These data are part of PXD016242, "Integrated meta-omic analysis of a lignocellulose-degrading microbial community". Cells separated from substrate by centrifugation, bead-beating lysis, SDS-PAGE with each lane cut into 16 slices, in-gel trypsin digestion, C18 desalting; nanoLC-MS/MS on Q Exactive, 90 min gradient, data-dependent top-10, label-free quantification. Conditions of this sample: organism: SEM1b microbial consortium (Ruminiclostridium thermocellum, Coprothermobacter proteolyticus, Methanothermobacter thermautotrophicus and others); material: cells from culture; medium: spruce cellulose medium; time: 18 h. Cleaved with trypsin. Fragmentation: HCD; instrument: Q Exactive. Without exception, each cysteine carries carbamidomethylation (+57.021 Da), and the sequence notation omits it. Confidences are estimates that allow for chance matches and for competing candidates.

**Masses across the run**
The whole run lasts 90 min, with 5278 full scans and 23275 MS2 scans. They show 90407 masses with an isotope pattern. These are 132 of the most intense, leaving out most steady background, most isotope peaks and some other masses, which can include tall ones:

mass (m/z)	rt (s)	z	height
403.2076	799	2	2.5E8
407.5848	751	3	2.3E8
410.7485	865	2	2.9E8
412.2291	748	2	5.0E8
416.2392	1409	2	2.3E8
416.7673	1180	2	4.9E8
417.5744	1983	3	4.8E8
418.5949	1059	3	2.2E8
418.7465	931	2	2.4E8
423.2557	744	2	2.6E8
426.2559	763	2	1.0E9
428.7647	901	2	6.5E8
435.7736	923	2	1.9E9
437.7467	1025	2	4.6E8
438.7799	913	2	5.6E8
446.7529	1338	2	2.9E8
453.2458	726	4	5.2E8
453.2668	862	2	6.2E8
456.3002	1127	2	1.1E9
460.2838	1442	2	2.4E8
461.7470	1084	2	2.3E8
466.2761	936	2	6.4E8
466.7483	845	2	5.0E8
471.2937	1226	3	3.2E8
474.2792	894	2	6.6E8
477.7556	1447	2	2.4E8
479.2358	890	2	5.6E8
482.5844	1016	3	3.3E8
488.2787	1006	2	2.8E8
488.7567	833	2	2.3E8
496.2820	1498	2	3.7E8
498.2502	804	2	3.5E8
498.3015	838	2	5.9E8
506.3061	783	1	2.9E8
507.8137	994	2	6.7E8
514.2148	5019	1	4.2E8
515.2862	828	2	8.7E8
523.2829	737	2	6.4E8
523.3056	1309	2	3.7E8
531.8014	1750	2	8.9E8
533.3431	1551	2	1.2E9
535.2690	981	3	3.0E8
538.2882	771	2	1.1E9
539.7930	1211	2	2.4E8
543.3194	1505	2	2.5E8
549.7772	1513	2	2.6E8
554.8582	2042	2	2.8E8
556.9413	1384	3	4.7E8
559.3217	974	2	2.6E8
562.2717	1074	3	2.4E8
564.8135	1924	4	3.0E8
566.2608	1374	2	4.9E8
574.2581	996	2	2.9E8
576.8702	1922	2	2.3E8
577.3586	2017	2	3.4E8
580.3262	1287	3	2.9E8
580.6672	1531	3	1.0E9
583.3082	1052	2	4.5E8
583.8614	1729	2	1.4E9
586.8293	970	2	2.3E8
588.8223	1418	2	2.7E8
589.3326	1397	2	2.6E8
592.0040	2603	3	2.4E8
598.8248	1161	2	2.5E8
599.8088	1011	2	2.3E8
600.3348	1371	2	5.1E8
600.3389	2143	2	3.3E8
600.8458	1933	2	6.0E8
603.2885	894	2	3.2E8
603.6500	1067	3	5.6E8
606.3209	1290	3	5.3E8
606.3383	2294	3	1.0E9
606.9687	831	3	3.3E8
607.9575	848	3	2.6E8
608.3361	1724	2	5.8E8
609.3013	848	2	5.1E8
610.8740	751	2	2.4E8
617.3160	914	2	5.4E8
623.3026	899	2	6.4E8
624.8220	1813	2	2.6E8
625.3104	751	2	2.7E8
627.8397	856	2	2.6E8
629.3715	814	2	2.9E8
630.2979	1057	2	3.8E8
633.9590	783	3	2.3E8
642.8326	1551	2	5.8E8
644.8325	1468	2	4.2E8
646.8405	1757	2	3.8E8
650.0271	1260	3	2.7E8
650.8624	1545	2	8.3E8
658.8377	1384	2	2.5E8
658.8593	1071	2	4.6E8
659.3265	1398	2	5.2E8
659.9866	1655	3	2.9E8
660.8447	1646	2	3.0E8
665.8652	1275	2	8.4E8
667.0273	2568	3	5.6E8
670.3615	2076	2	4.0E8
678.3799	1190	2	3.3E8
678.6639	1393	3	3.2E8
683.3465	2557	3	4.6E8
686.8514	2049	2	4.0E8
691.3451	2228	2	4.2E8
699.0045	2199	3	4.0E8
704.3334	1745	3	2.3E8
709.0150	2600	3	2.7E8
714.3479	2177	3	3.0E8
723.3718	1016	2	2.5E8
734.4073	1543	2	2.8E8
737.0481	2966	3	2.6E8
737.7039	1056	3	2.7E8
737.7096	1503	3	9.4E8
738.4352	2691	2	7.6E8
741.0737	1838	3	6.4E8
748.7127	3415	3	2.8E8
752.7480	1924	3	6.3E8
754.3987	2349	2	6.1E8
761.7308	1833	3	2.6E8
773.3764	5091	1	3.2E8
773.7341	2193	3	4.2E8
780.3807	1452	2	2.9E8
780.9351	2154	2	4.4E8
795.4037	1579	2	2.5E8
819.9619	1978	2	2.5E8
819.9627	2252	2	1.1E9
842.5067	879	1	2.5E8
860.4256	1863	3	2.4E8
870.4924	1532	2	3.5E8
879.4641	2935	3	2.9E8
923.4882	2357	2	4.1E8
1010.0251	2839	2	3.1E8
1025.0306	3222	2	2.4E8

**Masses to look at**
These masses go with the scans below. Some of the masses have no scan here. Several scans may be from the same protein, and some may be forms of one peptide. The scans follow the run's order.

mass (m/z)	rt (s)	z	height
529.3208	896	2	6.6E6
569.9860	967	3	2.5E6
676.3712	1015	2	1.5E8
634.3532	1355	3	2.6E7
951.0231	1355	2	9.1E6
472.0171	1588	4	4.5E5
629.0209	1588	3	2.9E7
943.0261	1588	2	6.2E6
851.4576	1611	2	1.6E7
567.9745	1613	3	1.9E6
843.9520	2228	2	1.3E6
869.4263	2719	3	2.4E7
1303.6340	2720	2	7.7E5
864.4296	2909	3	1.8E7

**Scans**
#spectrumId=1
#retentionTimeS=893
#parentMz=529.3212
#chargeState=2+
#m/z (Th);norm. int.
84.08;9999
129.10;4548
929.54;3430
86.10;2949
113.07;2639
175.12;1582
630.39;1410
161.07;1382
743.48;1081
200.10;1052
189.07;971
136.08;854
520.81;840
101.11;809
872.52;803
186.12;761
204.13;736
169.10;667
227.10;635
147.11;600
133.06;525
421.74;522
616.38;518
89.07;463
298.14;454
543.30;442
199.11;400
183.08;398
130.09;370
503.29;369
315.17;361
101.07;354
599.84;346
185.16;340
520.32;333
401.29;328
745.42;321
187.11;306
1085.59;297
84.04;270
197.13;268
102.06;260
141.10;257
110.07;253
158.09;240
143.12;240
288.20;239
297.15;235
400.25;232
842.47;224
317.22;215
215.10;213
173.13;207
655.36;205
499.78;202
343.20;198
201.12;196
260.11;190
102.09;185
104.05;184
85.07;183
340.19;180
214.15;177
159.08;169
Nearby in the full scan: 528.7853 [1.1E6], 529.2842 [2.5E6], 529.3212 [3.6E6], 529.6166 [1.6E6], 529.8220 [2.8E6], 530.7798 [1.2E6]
Interpreted peaks: 175.12 [y1 +R], 288.20 [y2 +L], 401.29 [y3 +I], 630.39 [y5 +TQ], 743.48 [y6 +L], 872.52 [y7 +E], 929.54 [y8 +G], 186.12 [b2 +KG], 315.17 [b3 +E], 158.09 [y1-NH3], 169.10 [b2-NH3], 297.15 [b3-H2O], 298.14 [b3-NH3], 101.11 [a1], 520.32 [prec-H2O++], 520.81 [prec-NH3++], 343.20 [internal LTQ], 84.04 [E-H2O immonium], 84.08 [K-NH3 immonium], 86.10 [L/I immonium], 101.07 [Q immonium], 102.06 [E immonium]
Suggested sequence: KGELTQILR, secure
Source protein: Phenylalanine--tRNA ligase alpha subunit (pheS, F4LW88, Tepidanaerobacter acetatoxydans)

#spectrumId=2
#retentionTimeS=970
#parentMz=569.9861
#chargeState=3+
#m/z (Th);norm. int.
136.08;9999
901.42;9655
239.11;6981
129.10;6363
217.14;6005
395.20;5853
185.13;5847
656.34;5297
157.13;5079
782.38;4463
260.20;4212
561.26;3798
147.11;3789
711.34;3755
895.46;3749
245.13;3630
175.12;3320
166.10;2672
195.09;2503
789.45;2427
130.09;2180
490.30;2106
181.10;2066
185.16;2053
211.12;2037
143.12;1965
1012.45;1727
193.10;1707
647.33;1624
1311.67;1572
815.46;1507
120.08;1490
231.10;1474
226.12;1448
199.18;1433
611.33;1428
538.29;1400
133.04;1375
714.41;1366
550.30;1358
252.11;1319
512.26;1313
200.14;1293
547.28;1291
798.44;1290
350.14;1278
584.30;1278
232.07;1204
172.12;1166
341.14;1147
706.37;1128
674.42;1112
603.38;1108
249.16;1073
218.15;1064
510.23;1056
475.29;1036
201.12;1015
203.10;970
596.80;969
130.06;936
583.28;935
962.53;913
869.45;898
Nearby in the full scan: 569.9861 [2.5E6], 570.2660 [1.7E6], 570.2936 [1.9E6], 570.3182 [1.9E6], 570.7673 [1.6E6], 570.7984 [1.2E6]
Interpreted peaks: 147.11 [y1 +K], 260.20 [y2 +I], 714.41 [y6], 815.46 [y7 +T], 962.53 [y8 +F], 550.30 [y9++ +H], 1311.67 [y11 +PD], 656.34 [y11++], 185.13 [b2 +IA], 129.10 [y1-H2O], 130.09 [y1-NH3], 798.44 [y7-NH3], 647.33 [y11-H2O++], 157.13 [a2], 350.14 [internal PDH], 120.08 [F immonium]
Suggested sequence: IAIVPDHFTPNKDIK, favoured or IALVPDHFTPNKDIK, outside chance
Source protein: 3-isopropylmalate dehydratase large subunit (leuC, A3DHI4, Acetivibrio thermocellus)
Probable co-eluting peptide: MIIAGASAYSR/2 at m/z 570.30, with 175.12 [y1], 245.13 [b2], 583.28 [y5], 711.34 [y7], 782.38 [y8], 895.46 [y9]

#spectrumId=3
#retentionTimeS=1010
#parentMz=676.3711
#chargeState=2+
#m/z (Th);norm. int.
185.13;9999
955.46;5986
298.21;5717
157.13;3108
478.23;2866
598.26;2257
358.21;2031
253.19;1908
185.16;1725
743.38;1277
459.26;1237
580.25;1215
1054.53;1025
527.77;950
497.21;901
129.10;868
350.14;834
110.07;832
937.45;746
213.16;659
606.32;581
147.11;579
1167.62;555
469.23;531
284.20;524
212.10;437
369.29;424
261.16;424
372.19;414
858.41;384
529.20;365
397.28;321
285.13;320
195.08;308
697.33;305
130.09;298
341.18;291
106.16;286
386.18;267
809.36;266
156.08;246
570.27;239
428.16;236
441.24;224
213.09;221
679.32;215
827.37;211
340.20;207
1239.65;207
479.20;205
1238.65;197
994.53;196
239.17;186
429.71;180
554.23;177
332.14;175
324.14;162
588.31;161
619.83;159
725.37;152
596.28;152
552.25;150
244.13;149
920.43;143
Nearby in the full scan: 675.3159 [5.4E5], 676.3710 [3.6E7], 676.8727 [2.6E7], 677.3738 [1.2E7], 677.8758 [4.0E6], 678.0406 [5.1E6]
Interpreted peaks: 147.11 [y1 +K], 261.16 [y2 +N], 358.21 [y3 +P], 459.26 [y4 +T], 606.32 [y5 +F], 743.38 [y6 +H], 372.19 [y6++], 858.41 [y7 +D], 429.71 [y7++], 955.46 [y8 +P], 478.23 [y8++], 1054.53 [y9 +V], 527.77 [y9++], 1167.62 [y10 +I], 1238.65 [y11 +A], 619.83 [y11++], 185.13 [b2 +IA], 298.21 [b3 +I], 397.28 [b4 +V], 994.53 [b9], 129.10 [y1-H2O], 130.09 [y1-NH3], 244.13 [y2-NH3], 340.20 [y3-H2O], 341.18 [y3-NH3], 441.24 [y4-H2O], 588.31 [y5-H2O], 725.37 [y6-H2O], 937.45 [y8-H2O], 469.23 [y8-H2O++], 157.13 [a2], 369.29 [a4], 185.16 [internal IV-CO], 212.10 [internal PN], 213.09 [internal PD], 213.16 [internal IV], 284.20 [internal AIV], 285.13 [internal HF], 350.14 [internal PDH], 386.18 [internal HFT], 497.21 [internal PDHF], 598.26 [internal PDHFT], 110.07 [H immonium], 1239.65 [y11 iso1]
Suggested sequence: IAIVPDHFTPNK, favoured or IALVPDHFTPNK, outside chance
Source protein: 3-isopropylmalate dehydratase large subunit (leuC, A3DHI4, Acetivibrio thermocellus)

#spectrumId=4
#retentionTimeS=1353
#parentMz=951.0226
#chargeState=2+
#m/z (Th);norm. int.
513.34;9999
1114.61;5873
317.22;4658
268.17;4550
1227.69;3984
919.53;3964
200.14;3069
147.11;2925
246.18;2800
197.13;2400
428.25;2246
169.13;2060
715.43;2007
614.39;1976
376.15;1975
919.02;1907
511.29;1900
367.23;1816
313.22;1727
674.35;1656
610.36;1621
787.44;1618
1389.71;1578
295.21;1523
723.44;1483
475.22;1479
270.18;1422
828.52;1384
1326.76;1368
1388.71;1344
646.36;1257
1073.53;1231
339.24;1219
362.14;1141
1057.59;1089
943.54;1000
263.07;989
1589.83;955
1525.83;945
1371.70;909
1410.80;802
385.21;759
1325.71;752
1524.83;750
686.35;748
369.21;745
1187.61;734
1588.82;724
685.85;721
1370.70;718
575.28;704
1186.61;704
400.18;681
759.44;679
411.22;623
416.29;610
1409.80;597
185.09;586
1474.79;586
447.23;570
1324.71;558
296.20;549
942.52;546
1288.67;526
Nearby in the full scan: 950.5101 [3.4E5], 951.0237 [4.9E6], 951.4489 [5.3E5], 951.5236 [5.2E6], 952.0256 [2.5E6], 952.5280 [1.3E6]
Interpreted peaks: 147.11 [y1 +K], 246.18 [y2 +V], 317.22 [y3 +A], 416.29 [y4 +V], 513.34 [y5 +P], 614.39 [y6 +T], 715.43 [y7 +T], 828.52 [y8 +I], 943.54 [y9 +D], 1057.59 [y10 +N], 1114.61 [y11 +G], 1227.69 [y12 +L], 1326.76 [y13 +V], 1588.82 [y15 +DM(ox)], 200.14 [b2 +AK], 313.22 [b3 +L], 428.25 [b4 +D], 575.28 [b5 +M(ox)], 674.35 [b6 +V], 787.44 [b7 +L], 1073.53 [b10 +GND], 1186.61 [b11 +I], 1388.71 [b13 +TT], 1409.80 [y14-CH4SO], 1524.83 [y15-CH4SO], 295.21 [b3-H2O], 296.20 [b3-NH3], 411.22 [b4-NH3], 511.29 [b5-CH4SO], 610.36 [b6-CH4SO], 723.44 [b7-CH4SO], 1324.71 [b13-CH4SO], 1370.70 [b13-H2O], 685.85 [b13-H2O++], 646.36 [a6], 759.44 [a7], 919.02 [prec-CH4SO++], 169.13 [internal PV-CO], 197.13 [internal PV], 263.07 [internal DM(ox)], 268.17 [internal PVA], 270.18 [internal VLG], 362.14 [internal DM(ox)V], 367.23 [internal PVAV], 369.21 [internal TPVA], 376.15 [internal LDM(ox)], 400.18 [internal LGND], 475.22 [internal LDM(ox)V], 686.35 [b13-H2O++ iso1], 919.53 [prec-CH4SO++ iso1], 1187.61 [b11 iso1], 1325.71 [b13-CH4SO iso1], 1371.70 [b13-H2O iso1], 1389.71 [b13 iso1], 1410.80 [y14-CH4SO iso1], 1525.83 [y15-CH4SO iso1], 1589.83 [y15 iso1]
Suggested sequence: AKLDM(ox)VLGNDITTPVAVK, secure
Source protein: 3-isopropylmalate dehydratase large subunit (leuC, A3DHI4, Acetivibrio thermocellus)

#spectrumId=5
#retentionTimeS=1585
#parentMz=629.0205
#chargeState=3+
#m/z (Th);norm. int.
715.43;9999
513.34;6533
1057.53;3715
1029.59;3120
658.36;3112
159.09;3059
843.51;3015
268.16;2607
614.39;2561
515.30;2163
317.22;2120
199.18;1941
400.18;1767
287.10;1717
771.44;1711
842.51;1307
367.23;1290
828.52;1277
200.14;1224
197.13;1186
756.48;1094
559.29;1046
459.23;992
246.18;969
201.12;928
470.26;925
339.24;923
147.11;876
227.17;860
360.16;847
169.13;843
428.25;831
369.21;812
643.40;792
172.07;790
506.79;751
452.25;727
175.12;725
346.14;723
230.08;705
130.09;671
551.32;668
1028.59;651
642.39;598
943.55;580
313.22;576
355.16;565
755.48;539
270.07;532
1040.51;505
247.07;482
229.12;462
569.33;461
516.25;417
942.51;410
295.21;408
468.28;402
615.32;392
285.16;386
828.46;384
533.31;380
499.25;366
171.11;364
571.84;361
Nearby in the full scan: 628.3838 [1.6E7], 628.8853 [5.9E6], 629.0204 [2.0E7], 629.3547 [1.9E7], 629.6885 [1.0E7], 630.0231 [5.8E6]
Compared with scan 4, this peptide measures about 15.99 Da lighter. Recurring here: that scan's y1, y2, y3, y5, y6, y7, y8 and y9. Shifted by that mass: scan 4's b5 to 559.29, b6 to 658.36, b7 to 771.44, b10 to 1057.53.
Interpreted peaks: 147.11 [y1 +K], 246.18 [y2 +V], 317.22 [y3 +A], 513.34 [y5 +PV], 614.39 [y6 +T], 715.43 [y7 +T], 828.52 [y8 +I], 943.55 [y9 +D], 200.14 [b2 +AK], 313.22 [b3 +L], 428.25 [b4 +D], 559.29 [b5 +M], 658.36 [b6 +V], 771.44 [b7 +L], 828.46 [b8 +G], 942.51 [b9 +N], 1057.53 [b10 +D], 130.09 [y1-NH3], 295.21 [b3-H2O], 1040.51 [b10-NH3], 169.13 [internal PV-CO], 171.11 [internal LG], 172.07 [internal GN], 197.13 [internal PV], 201.12 [internal LD-CO], 229.12 [internal LD], 230.08 [internal ND], 247.07 [internal DM], 268.16 [internal PVA], 285.16 [internal LGN], 287.10 [internal GND], 346.14 [internal DMV], 360.16 [internal LDM], 367.23 [internal PVAV], 369.21 [internal TPVA], 400.18 [internal LGND], 459.23 [internal LDMV]
Suggested sequence: AKLDMVLGNDITTPVAVK, secure
Source protein: 3-isopropylmalate dehydratase large subunit (leuC, A3DHI4, Acetivibrio thermocellus)

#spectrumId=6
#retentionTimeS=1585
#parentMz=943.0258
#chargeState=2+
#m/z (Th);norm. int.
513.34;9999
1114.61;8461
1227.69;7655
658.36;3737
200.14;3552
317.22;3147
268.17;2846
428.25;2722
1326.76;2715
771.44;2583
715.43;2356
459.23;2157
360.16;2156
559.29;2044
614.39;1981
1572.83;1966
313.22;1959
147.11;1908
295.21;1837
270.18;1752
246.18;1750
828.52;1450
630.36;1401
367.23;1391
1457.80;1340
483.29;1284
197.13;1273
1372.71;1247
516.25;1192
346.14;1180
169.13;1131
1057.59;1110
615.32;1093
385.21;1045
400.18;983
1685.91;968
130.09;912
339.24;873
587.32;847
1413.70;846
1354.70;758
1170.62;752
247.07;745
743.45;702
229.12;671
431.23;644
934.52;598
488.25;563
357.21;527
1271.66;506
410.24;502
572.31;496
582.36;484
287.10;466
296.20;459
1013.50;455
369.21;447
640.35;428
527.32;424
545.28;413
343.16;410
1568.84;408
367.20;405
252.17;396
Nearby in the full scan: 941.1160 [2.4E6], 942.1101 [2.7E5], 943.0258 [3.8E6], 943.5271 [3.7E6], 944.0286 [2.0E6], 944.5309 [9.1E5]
The same neutral mass as scan 5, in a different charge state and at about the same time. Recurring here: that scan's b7, y1, y2, y3, y5, y6, y7 and y8.
Interpreted peaks: 147.11 [y1 +K], 246.18 [y2 +V], 317.22 [y3 +A], 513.34 [y5 +PV], 614.39 [y6 +T], 715.43 [y7 +T], 828.52 [y8 +I], 1057.59 [y10 +ND], 1114.61 [y11 +G], 1227.69 [y12 +L], 1326.76 [y13 +V], 1457.80 [y14 +M], 1572.83 [y15 +D], 1685.91 [y16 +L], 200.14 [b2 +AK], 313.22 [b3 +L], 428.25 [b4 +D], 559.29 [b5 +M], 658.36 [b6 +V], 771.44 [b7 +L], 1170.62 [b11], 1271.66 [b12 +T], 1372.71 [b13 +T], 1568.84 [b15 +PV], 130.09 [y1-NH3], 295.21 [b3-H2O], 296.20 [b3-NH3], 410.24 [b4-H2O], 640.35 [b6-H2O], 1354.70 [b13-H2O], 630.36 [a6], 743.45 [a7], 934.52 [prec-NH3++], 169.13 [internal PV-CO], 197.13 [internal PV], 229.12 [internal LD], 247.07 [internal DM], 268.17 [internal PVA], 270.18 [internal VLG], 287.10 [internal GND], 343.16 [internal NDI], 346.14 [internal DMV], 357.21 [internal KLD], 360.16 [internal LDM], 367.23 [internal PVAV], 369.21 [internal TPVA], 400.18 [internal LGND], 459.23 [internal LDMV], 488.25 [internal KLDM]
Suggested sequence: AKLDMVLGNDITTPVAVK, secure
Source protein: 3-isopropylmalate dehydratase large subunit (leuC, A3DHI4, Acetivibrio thermocellus)

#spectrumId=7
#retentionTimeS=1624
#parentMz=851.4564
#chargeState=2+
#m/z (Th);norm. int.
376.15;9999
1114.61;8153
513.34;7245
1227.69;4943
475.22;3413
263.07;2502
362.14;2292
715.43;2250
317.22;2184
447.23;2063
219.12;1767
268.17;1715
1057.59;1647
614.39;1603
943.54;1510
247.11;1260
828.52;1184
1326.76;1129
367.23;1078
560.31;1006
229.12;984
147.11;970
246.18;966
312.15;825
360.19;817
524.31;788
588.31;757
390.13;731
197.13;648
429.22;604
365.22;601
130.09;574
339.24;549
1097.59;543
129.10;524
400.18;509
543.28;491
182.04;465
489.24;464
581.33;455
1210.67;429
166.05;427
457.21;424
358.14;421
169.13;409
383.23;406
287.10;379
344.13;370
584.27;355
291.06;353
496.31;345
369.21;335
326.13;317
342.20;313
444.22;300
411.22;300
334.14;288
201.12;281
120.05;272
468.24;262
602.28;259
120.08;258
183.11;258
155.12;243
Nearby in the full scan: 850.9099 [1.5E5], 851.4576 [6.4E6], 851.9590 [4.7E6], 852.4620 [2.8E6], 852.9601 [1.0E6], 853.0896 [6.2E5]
Against scan 4, this peptide measures about 199.13 Da lighter. Recurring here: scan 4's y6, y7, y8, y9, y10, y11, y12 and y13. Shifted by that mass: that scan's b4 to 229.12 (b2 here), b5 to 376.15 (b3 here), b6 to 475.22 (b4 here), b7 to 588.31 (b5 here).
Interpreted peaks: 147.11 [y1 +K], 246.18 [y2 +V], 317.22 [y3 +A], 513.34 [y5 +PV], 614.39 [y6 +T], 715.43 [y7 +T], 828.52 [y8 +I], 943.54 [y9 +D], 1057.59 [y10 +N], 1114.61 [y11 +G], 1227.69 [y12 +L], 1326.76 [y13 +V], 229.12 [b2 +LD], 376.15 [b3 +M(ox)], 475.22 [b4 +V], 588.31 [b5 +L], 129.10 [y1-H2O], 130.09 [y1-NH3], 496.31 [y5-NH3], 1097.59 [y11-NH3], 1210.67 [y12-NH3], 312.15 [b3-CH4SO], 358.14 [b3-H2O], 411.22 [b4-CH4SO], 457.21 [b4-H2O], 524.31 [b5-CH4SO], 581.33 [b6-CH4SO], 201.12 [a2], 447.23 [a4], 560.31 [a5], 169.13 [internal PV-CO], 197.13 [internal PV], 219.12 [internal M(ox)V-CO], 247.11 [internal M(ox)V], 263.07 [internal DM(ox)], 268.17 [internal PVA], 287.10 [internal GND], 360.19 [internal M(ox)VL], 362.14 [internal DM(ox)V], 367.23 [internal PVAV], 369.21 [internal TPVA], 400.18 [internal LGND]
Suggested sequence: LDM(ox)VLGNDITTPVAVK, secure
Source protein: 3-isopropylmalate dehydratase large subunit (leuC, A3DHI4, Acetivibrio thermocellus)

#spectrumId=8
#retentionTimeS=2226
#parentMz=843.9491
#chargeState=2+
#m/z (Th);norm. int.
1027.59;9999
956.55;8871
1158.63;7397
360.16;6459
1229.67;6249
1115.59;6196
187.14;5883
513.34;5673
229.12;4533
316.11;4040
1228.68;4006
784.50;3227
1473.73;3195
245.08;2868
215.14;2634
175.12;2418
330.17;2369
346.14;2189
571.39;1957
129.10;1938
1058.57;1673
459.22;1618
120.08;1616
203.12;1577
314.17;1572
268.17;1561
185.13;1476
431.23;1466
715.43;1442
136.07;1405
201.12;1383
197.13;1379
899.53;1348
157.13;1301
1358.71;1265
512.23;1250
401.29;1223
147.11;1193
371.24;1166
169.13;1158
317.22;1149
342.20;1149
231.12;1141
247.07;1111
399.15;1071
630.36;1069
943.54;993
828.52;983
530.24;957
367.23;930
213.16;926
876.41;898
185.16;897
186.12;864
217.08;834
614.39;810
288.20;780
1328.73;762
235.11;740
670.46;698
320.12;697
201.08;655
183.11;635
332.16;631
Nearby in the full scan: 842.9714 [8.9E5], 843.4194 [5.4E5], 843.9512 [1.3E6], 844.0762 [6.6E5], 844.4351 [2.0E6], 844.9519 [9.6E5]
Against scan 7, the neutral mass is about 15.01 Da lighter. Recurring here: scan 7's b2, y1, y3, y5, y6, y7, y8 and y9.
Interpreted peaks: 147.11 [y1 +K], 317.22 [y3 +AV], 513.34 [y5 +PV], 614.39 [y6 +T], 715.43 [y7 +T], 828.52 [y8 +I], 943.54 [y9 +D], 1058.57 [y10 +N(deam)], 1115.59 [y11 +G], 1228.68 [y12 +L], 229.12 [b2 +LD], 360.16 [b3 +M], 459.22 [b4 +V], 129.10 [y1-H2O], 201.12 [a2], 332.16 [a3], 431.23 [a4], 268.17 [internal PVA], 330.17 [internal DIT], 346.14 [internal DMV], 367.23 [internal PVAV]
Suggested sequence: LDMVLGN(deam)DITTPVAVK, secure
Source protein: 3-isopropylmalate dehydratase large subunit (leuC, A3DHI4, Acetivibrio thermocellus)

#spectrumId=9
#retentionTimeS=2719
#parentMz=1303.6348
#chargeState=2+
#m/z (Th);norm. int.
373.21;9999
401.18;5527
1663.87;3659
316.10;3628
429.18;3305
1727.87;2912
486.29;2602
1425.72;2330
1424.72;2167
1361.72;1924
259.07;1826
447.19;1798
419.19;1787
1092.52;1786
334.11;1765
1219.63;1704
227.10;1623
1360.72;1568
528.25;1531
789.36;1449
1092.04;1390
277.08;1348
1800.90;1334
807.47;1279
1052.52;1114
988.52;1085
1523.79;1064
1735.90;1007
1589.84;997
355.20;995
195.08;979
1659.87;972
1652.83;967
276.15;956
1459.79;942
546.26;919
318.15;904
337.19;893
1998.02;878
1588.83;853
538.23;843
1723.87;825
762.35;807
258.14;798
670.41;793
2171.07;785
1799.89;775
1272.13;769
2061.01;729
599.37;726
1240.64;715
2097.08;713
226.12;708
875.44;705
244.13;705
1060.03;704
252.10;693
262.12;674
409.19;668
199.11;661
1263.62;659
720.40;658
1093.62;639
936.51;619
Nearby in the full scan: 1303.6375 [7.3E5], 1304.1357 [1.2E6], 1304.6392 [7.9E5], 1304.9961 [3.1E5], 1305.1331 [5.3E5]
Interpreted peaks: 276.15 [y2 +EK], 373.21 [y3 +P], 486.29 [y4 +L], 599.37 [y5 +L], 670.41 [y6 +A], 807.47 [y7 +H], 936.51 [y8 +E], 1424.72 [y13], 1523.79 [y14 +V], 1652.83 [y15 +E], 1799.89 [y16 +F], 2061.01 [y18 +NF], 277.08 [b2 +EM(ox)], 334.11 [b3 +G], 447.19 [b4 +I], 546.26 [b5 +V], 258.14 [y2-H2O], 355.20 [y3-H2O], 1360.72 [y13-CH4SO], 1459.79 [y14-CH4SO], 1588.83 [y15-CH4SO], 1735.90 [y16-CH4SO], 259.07 [b2-H2O], 316.10 [b3-H2O], 429.18 [b4-H2O], 528.25 [b5-H2O], 789.36 [b7-H2O], 419.19 [a4], 199.11 [internal PE-CO], 227.10 [internal PE], 262.12 [internal NF], 318.15 [internal M(ox)GI], 409.19 [internal NFF], 538.23 [internal NFFE], 1361.72 [y13-CH4SO iso1], 1425.72 [y13 iso1], 1589.84 [y15-CH4SO iso1], 1800.90 [y16 iso1]
Suggested sequence: EM(ox)GIVNFFEVGQM(ox)GVEHALLPEK, secure
Source protein: 3-isopropylmalate dehydratase large subunit (leuC, A3DHI4, Acetivibrio thermocellus)

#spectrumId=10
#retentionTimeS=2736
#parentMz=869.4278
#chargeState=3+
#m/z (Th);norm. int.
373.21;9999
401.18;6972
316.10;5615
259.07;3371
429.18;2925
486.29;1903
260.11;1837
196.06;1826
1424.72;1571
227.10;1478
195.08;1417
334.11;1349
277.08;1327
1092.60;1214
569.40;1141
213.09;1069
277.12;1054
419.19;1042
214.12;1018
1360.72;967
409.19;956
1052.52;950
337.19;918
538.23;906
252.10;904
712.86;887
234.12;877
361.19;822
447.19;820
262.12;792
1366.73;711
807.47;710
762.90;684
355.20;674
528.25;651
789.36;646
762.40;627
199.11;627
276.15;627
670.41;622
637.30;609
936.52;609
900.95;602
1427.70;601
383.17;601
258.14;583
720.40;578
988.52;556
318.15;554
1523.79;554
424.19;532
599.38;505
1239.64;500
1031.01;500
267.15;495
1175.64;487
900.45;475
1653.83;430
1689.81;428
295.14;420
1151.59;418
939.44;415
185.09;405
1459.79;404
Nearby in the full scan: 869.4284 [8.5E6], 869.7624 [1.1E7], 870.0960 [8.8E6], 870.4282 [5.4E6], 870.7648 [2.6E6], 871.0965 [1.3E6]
Same neutral mass as scan 9, at another charge and at about the same time. Recurring here: that scan's y3, y4, y5, y6, y7, y8, y13 and y14.
Interpreted peaks: 276.15 [y2 +EK], 373.21 [y3 +P], 486.29 [y4 +L], 599.38 [y5 +L], 670.41 [y6 +A], 807.47 [y7 +H], 936.52 [y8 +E], 1092.60 [y10 +GV], 1239.64 [y11 +M(ox)], 1424.72 [y13 +GQ], 712.86 [y13++], 1523.79 [y14 +V], 762.40 [y14++], 900.45 [y16++ +FE], 1031.01 [y18++ +NF], 277.08 [b2 +EM(ox)], 334.11 [b3 +G], 447.19 [b4 +I], 258.14 [y2-H2O], 355.20 [y3-H2O], 1175.64 [y11-CH4SO], 1360.72 [y13-CH4SO], 1459.79 [y14-CH4SO], 213.09 [b2-CH4SO], 259.07 [b2-H2O], 316.10 [b3-H2O], 429.18 [b4-H2O], 528.25 [b5-H2O], 789.36 [b7-H2O], 419.19 [a4], 199.11 [internal PE-CO], 214.12 [internal VN], 227.10 [internal PE], 234.12 [internal NF-CO], 262.12 [internal NF], 267.15 [internal FF-CO], 277.12 [internal FE], 295.14 [internal FF], 318.15 [internal M(ox)GI], 361.19 [internal VNF], 409.19 [internal NFF], 424.19 [internal FFE], 538.23 [internal NFFE], 762.90 [y14++ iso1], 900.95 [y16++ iso1]
Suggested sequence: EM(ox)GIVNFFEVGQM(ox)GVEHALLPEK, secure
Source protein: 3-isopropylmalate dehydratase large subunit (leuC, A3DHI4, Acetivibrio thermocellus)

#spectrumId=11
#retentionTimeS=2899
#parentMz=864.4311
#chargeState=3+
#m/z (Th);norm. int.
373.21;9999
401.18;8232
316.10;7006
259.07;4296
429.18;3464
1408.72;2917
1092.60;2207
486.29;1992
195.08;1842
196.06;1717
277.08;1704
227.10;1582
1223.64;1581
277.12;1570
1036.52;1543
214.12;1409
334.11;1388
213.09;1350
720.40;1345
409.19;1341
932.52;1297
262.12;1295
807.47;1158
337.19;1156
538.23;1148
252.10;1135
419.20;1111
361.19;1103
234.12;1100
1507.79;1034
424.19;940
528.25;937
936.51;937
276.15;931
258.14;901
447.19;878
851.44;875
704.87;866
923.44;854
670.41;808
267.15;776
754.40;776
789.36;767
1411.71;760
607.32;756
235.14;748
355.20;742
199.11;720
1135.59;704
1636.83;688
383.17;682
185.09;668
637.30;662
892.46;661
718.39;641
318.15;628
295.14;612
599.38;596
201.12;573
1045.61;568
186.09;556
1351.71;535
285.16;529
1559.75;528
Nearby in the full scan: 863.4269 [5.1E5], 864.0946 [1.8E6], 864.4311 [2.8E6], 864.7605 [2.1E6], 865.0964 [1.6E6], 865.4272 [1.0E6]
Interpreted peaks: 276.15 [y2 +EK], 373.21 [y3 +P], 486.29 [y4 +L], 599.38 [y5 +L], 670.41 [y6 +A], 807.47 [y7 +H], 936.51 [y8 +E], 1092.60 [y10 +GV], 1223.64 [y11 +M], 1351.71 [y12 +Q], 1408.72 [y13 +G], 704.87 [y13++], 1507.79 [y14 +V], 754.40 [y14++], 1636.83 [y15 +E], 892.46 [y16++ +F], 277.08 [b2 +EM(ox)], 334.11 [b3 +G], 447.19 [b4 +I], 258.14 [y2-H2O], 355.20 [y3-H2O], 213.09 [b2-CH4SO], 259.07 [b2-H2O], 316.10 [b3-H2O], 429.18 [b4-H2O], 528.25 [b5-H2O], 789.36 [b7-H2O], 419.20 [a4], 186.09 [internal GQ], 199.11 [internal PE-CO], 214.12 [internal VN], 227.10 [internal PE], 234.12 [internal NF-CO], 262.12 [internal NF], 267.15 [internal FF-CO], 277.12 [internal FE], 285.16 [internal VGQ], 295.14 [internal FF], 318.15 [internal M(ox)GI], 361.19 [internal VNF], 409.19 [internal NFF], 424.19 [internal FFE], 538.23 [internal NFFE]
Suggested sequence: EM(ox)GIVNFFEVGQMGVEHALLPEK selected as M+1, secure
Source protein: 3-isopropylmalate dehydratase large subunit (leuC, A3DHI4, Acetivibrio thermocellus)

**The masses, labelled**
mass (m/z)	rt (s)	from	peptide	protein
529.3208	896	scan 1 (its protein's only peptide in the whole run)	KGELTQILR	pheS (rests on one peptide)
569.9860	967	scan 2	IAIVPDHFTPNKDIK (I or L uncertain)	leuC
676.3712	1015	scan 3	IAIVPDHFTPNK (I or L uncertain)	leuC
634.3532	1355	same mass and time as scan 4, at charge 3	AKLDM(ox)VLGNDITTPVAVK	leuC
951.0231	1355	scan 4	AKLDM(ox)VLGNDITTPVAVK	leuC
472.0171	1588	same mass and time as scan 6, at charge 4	AKLDMVLGNDITTPVAVK	leuC
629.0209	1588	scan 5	AKLDMVLGNDITTPVAVK	leuC
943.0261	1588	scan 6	AKLDMVLGNDITTPVAVK	leuC
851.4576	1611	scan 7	LDM(ox)VLGNDITTPVAVK	leuC
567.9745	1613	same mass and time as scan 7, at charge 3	LDM(ox)VLGNDITTPVAVK	leuC
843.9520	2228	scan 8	LDMVLGN(deam)DITTPVAVK	leuC
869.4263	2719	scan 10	EM(ox)GIVNFFEVGQM(ox)GVEHALLPEK	leuC
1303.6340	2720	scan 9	EM(ox)GIVNFFEVGQM(ox)GVEHALLPEK	leuC
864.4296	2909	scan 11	EM(ox)GIVNFFEVGQMGVEHALLPEK selected as M+1	leuC

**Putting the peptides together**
- Scans 2, 3, 4, 5, 6, 7, 8, 9, 10 and 11: 5 peptides of 3-isopropylmalate dehydratase large subunit (leuC, A3DHI4, Acetivibrio thermocellus). These scans cover residues 27-44, 60-74 and 88-110 of its 419 residues.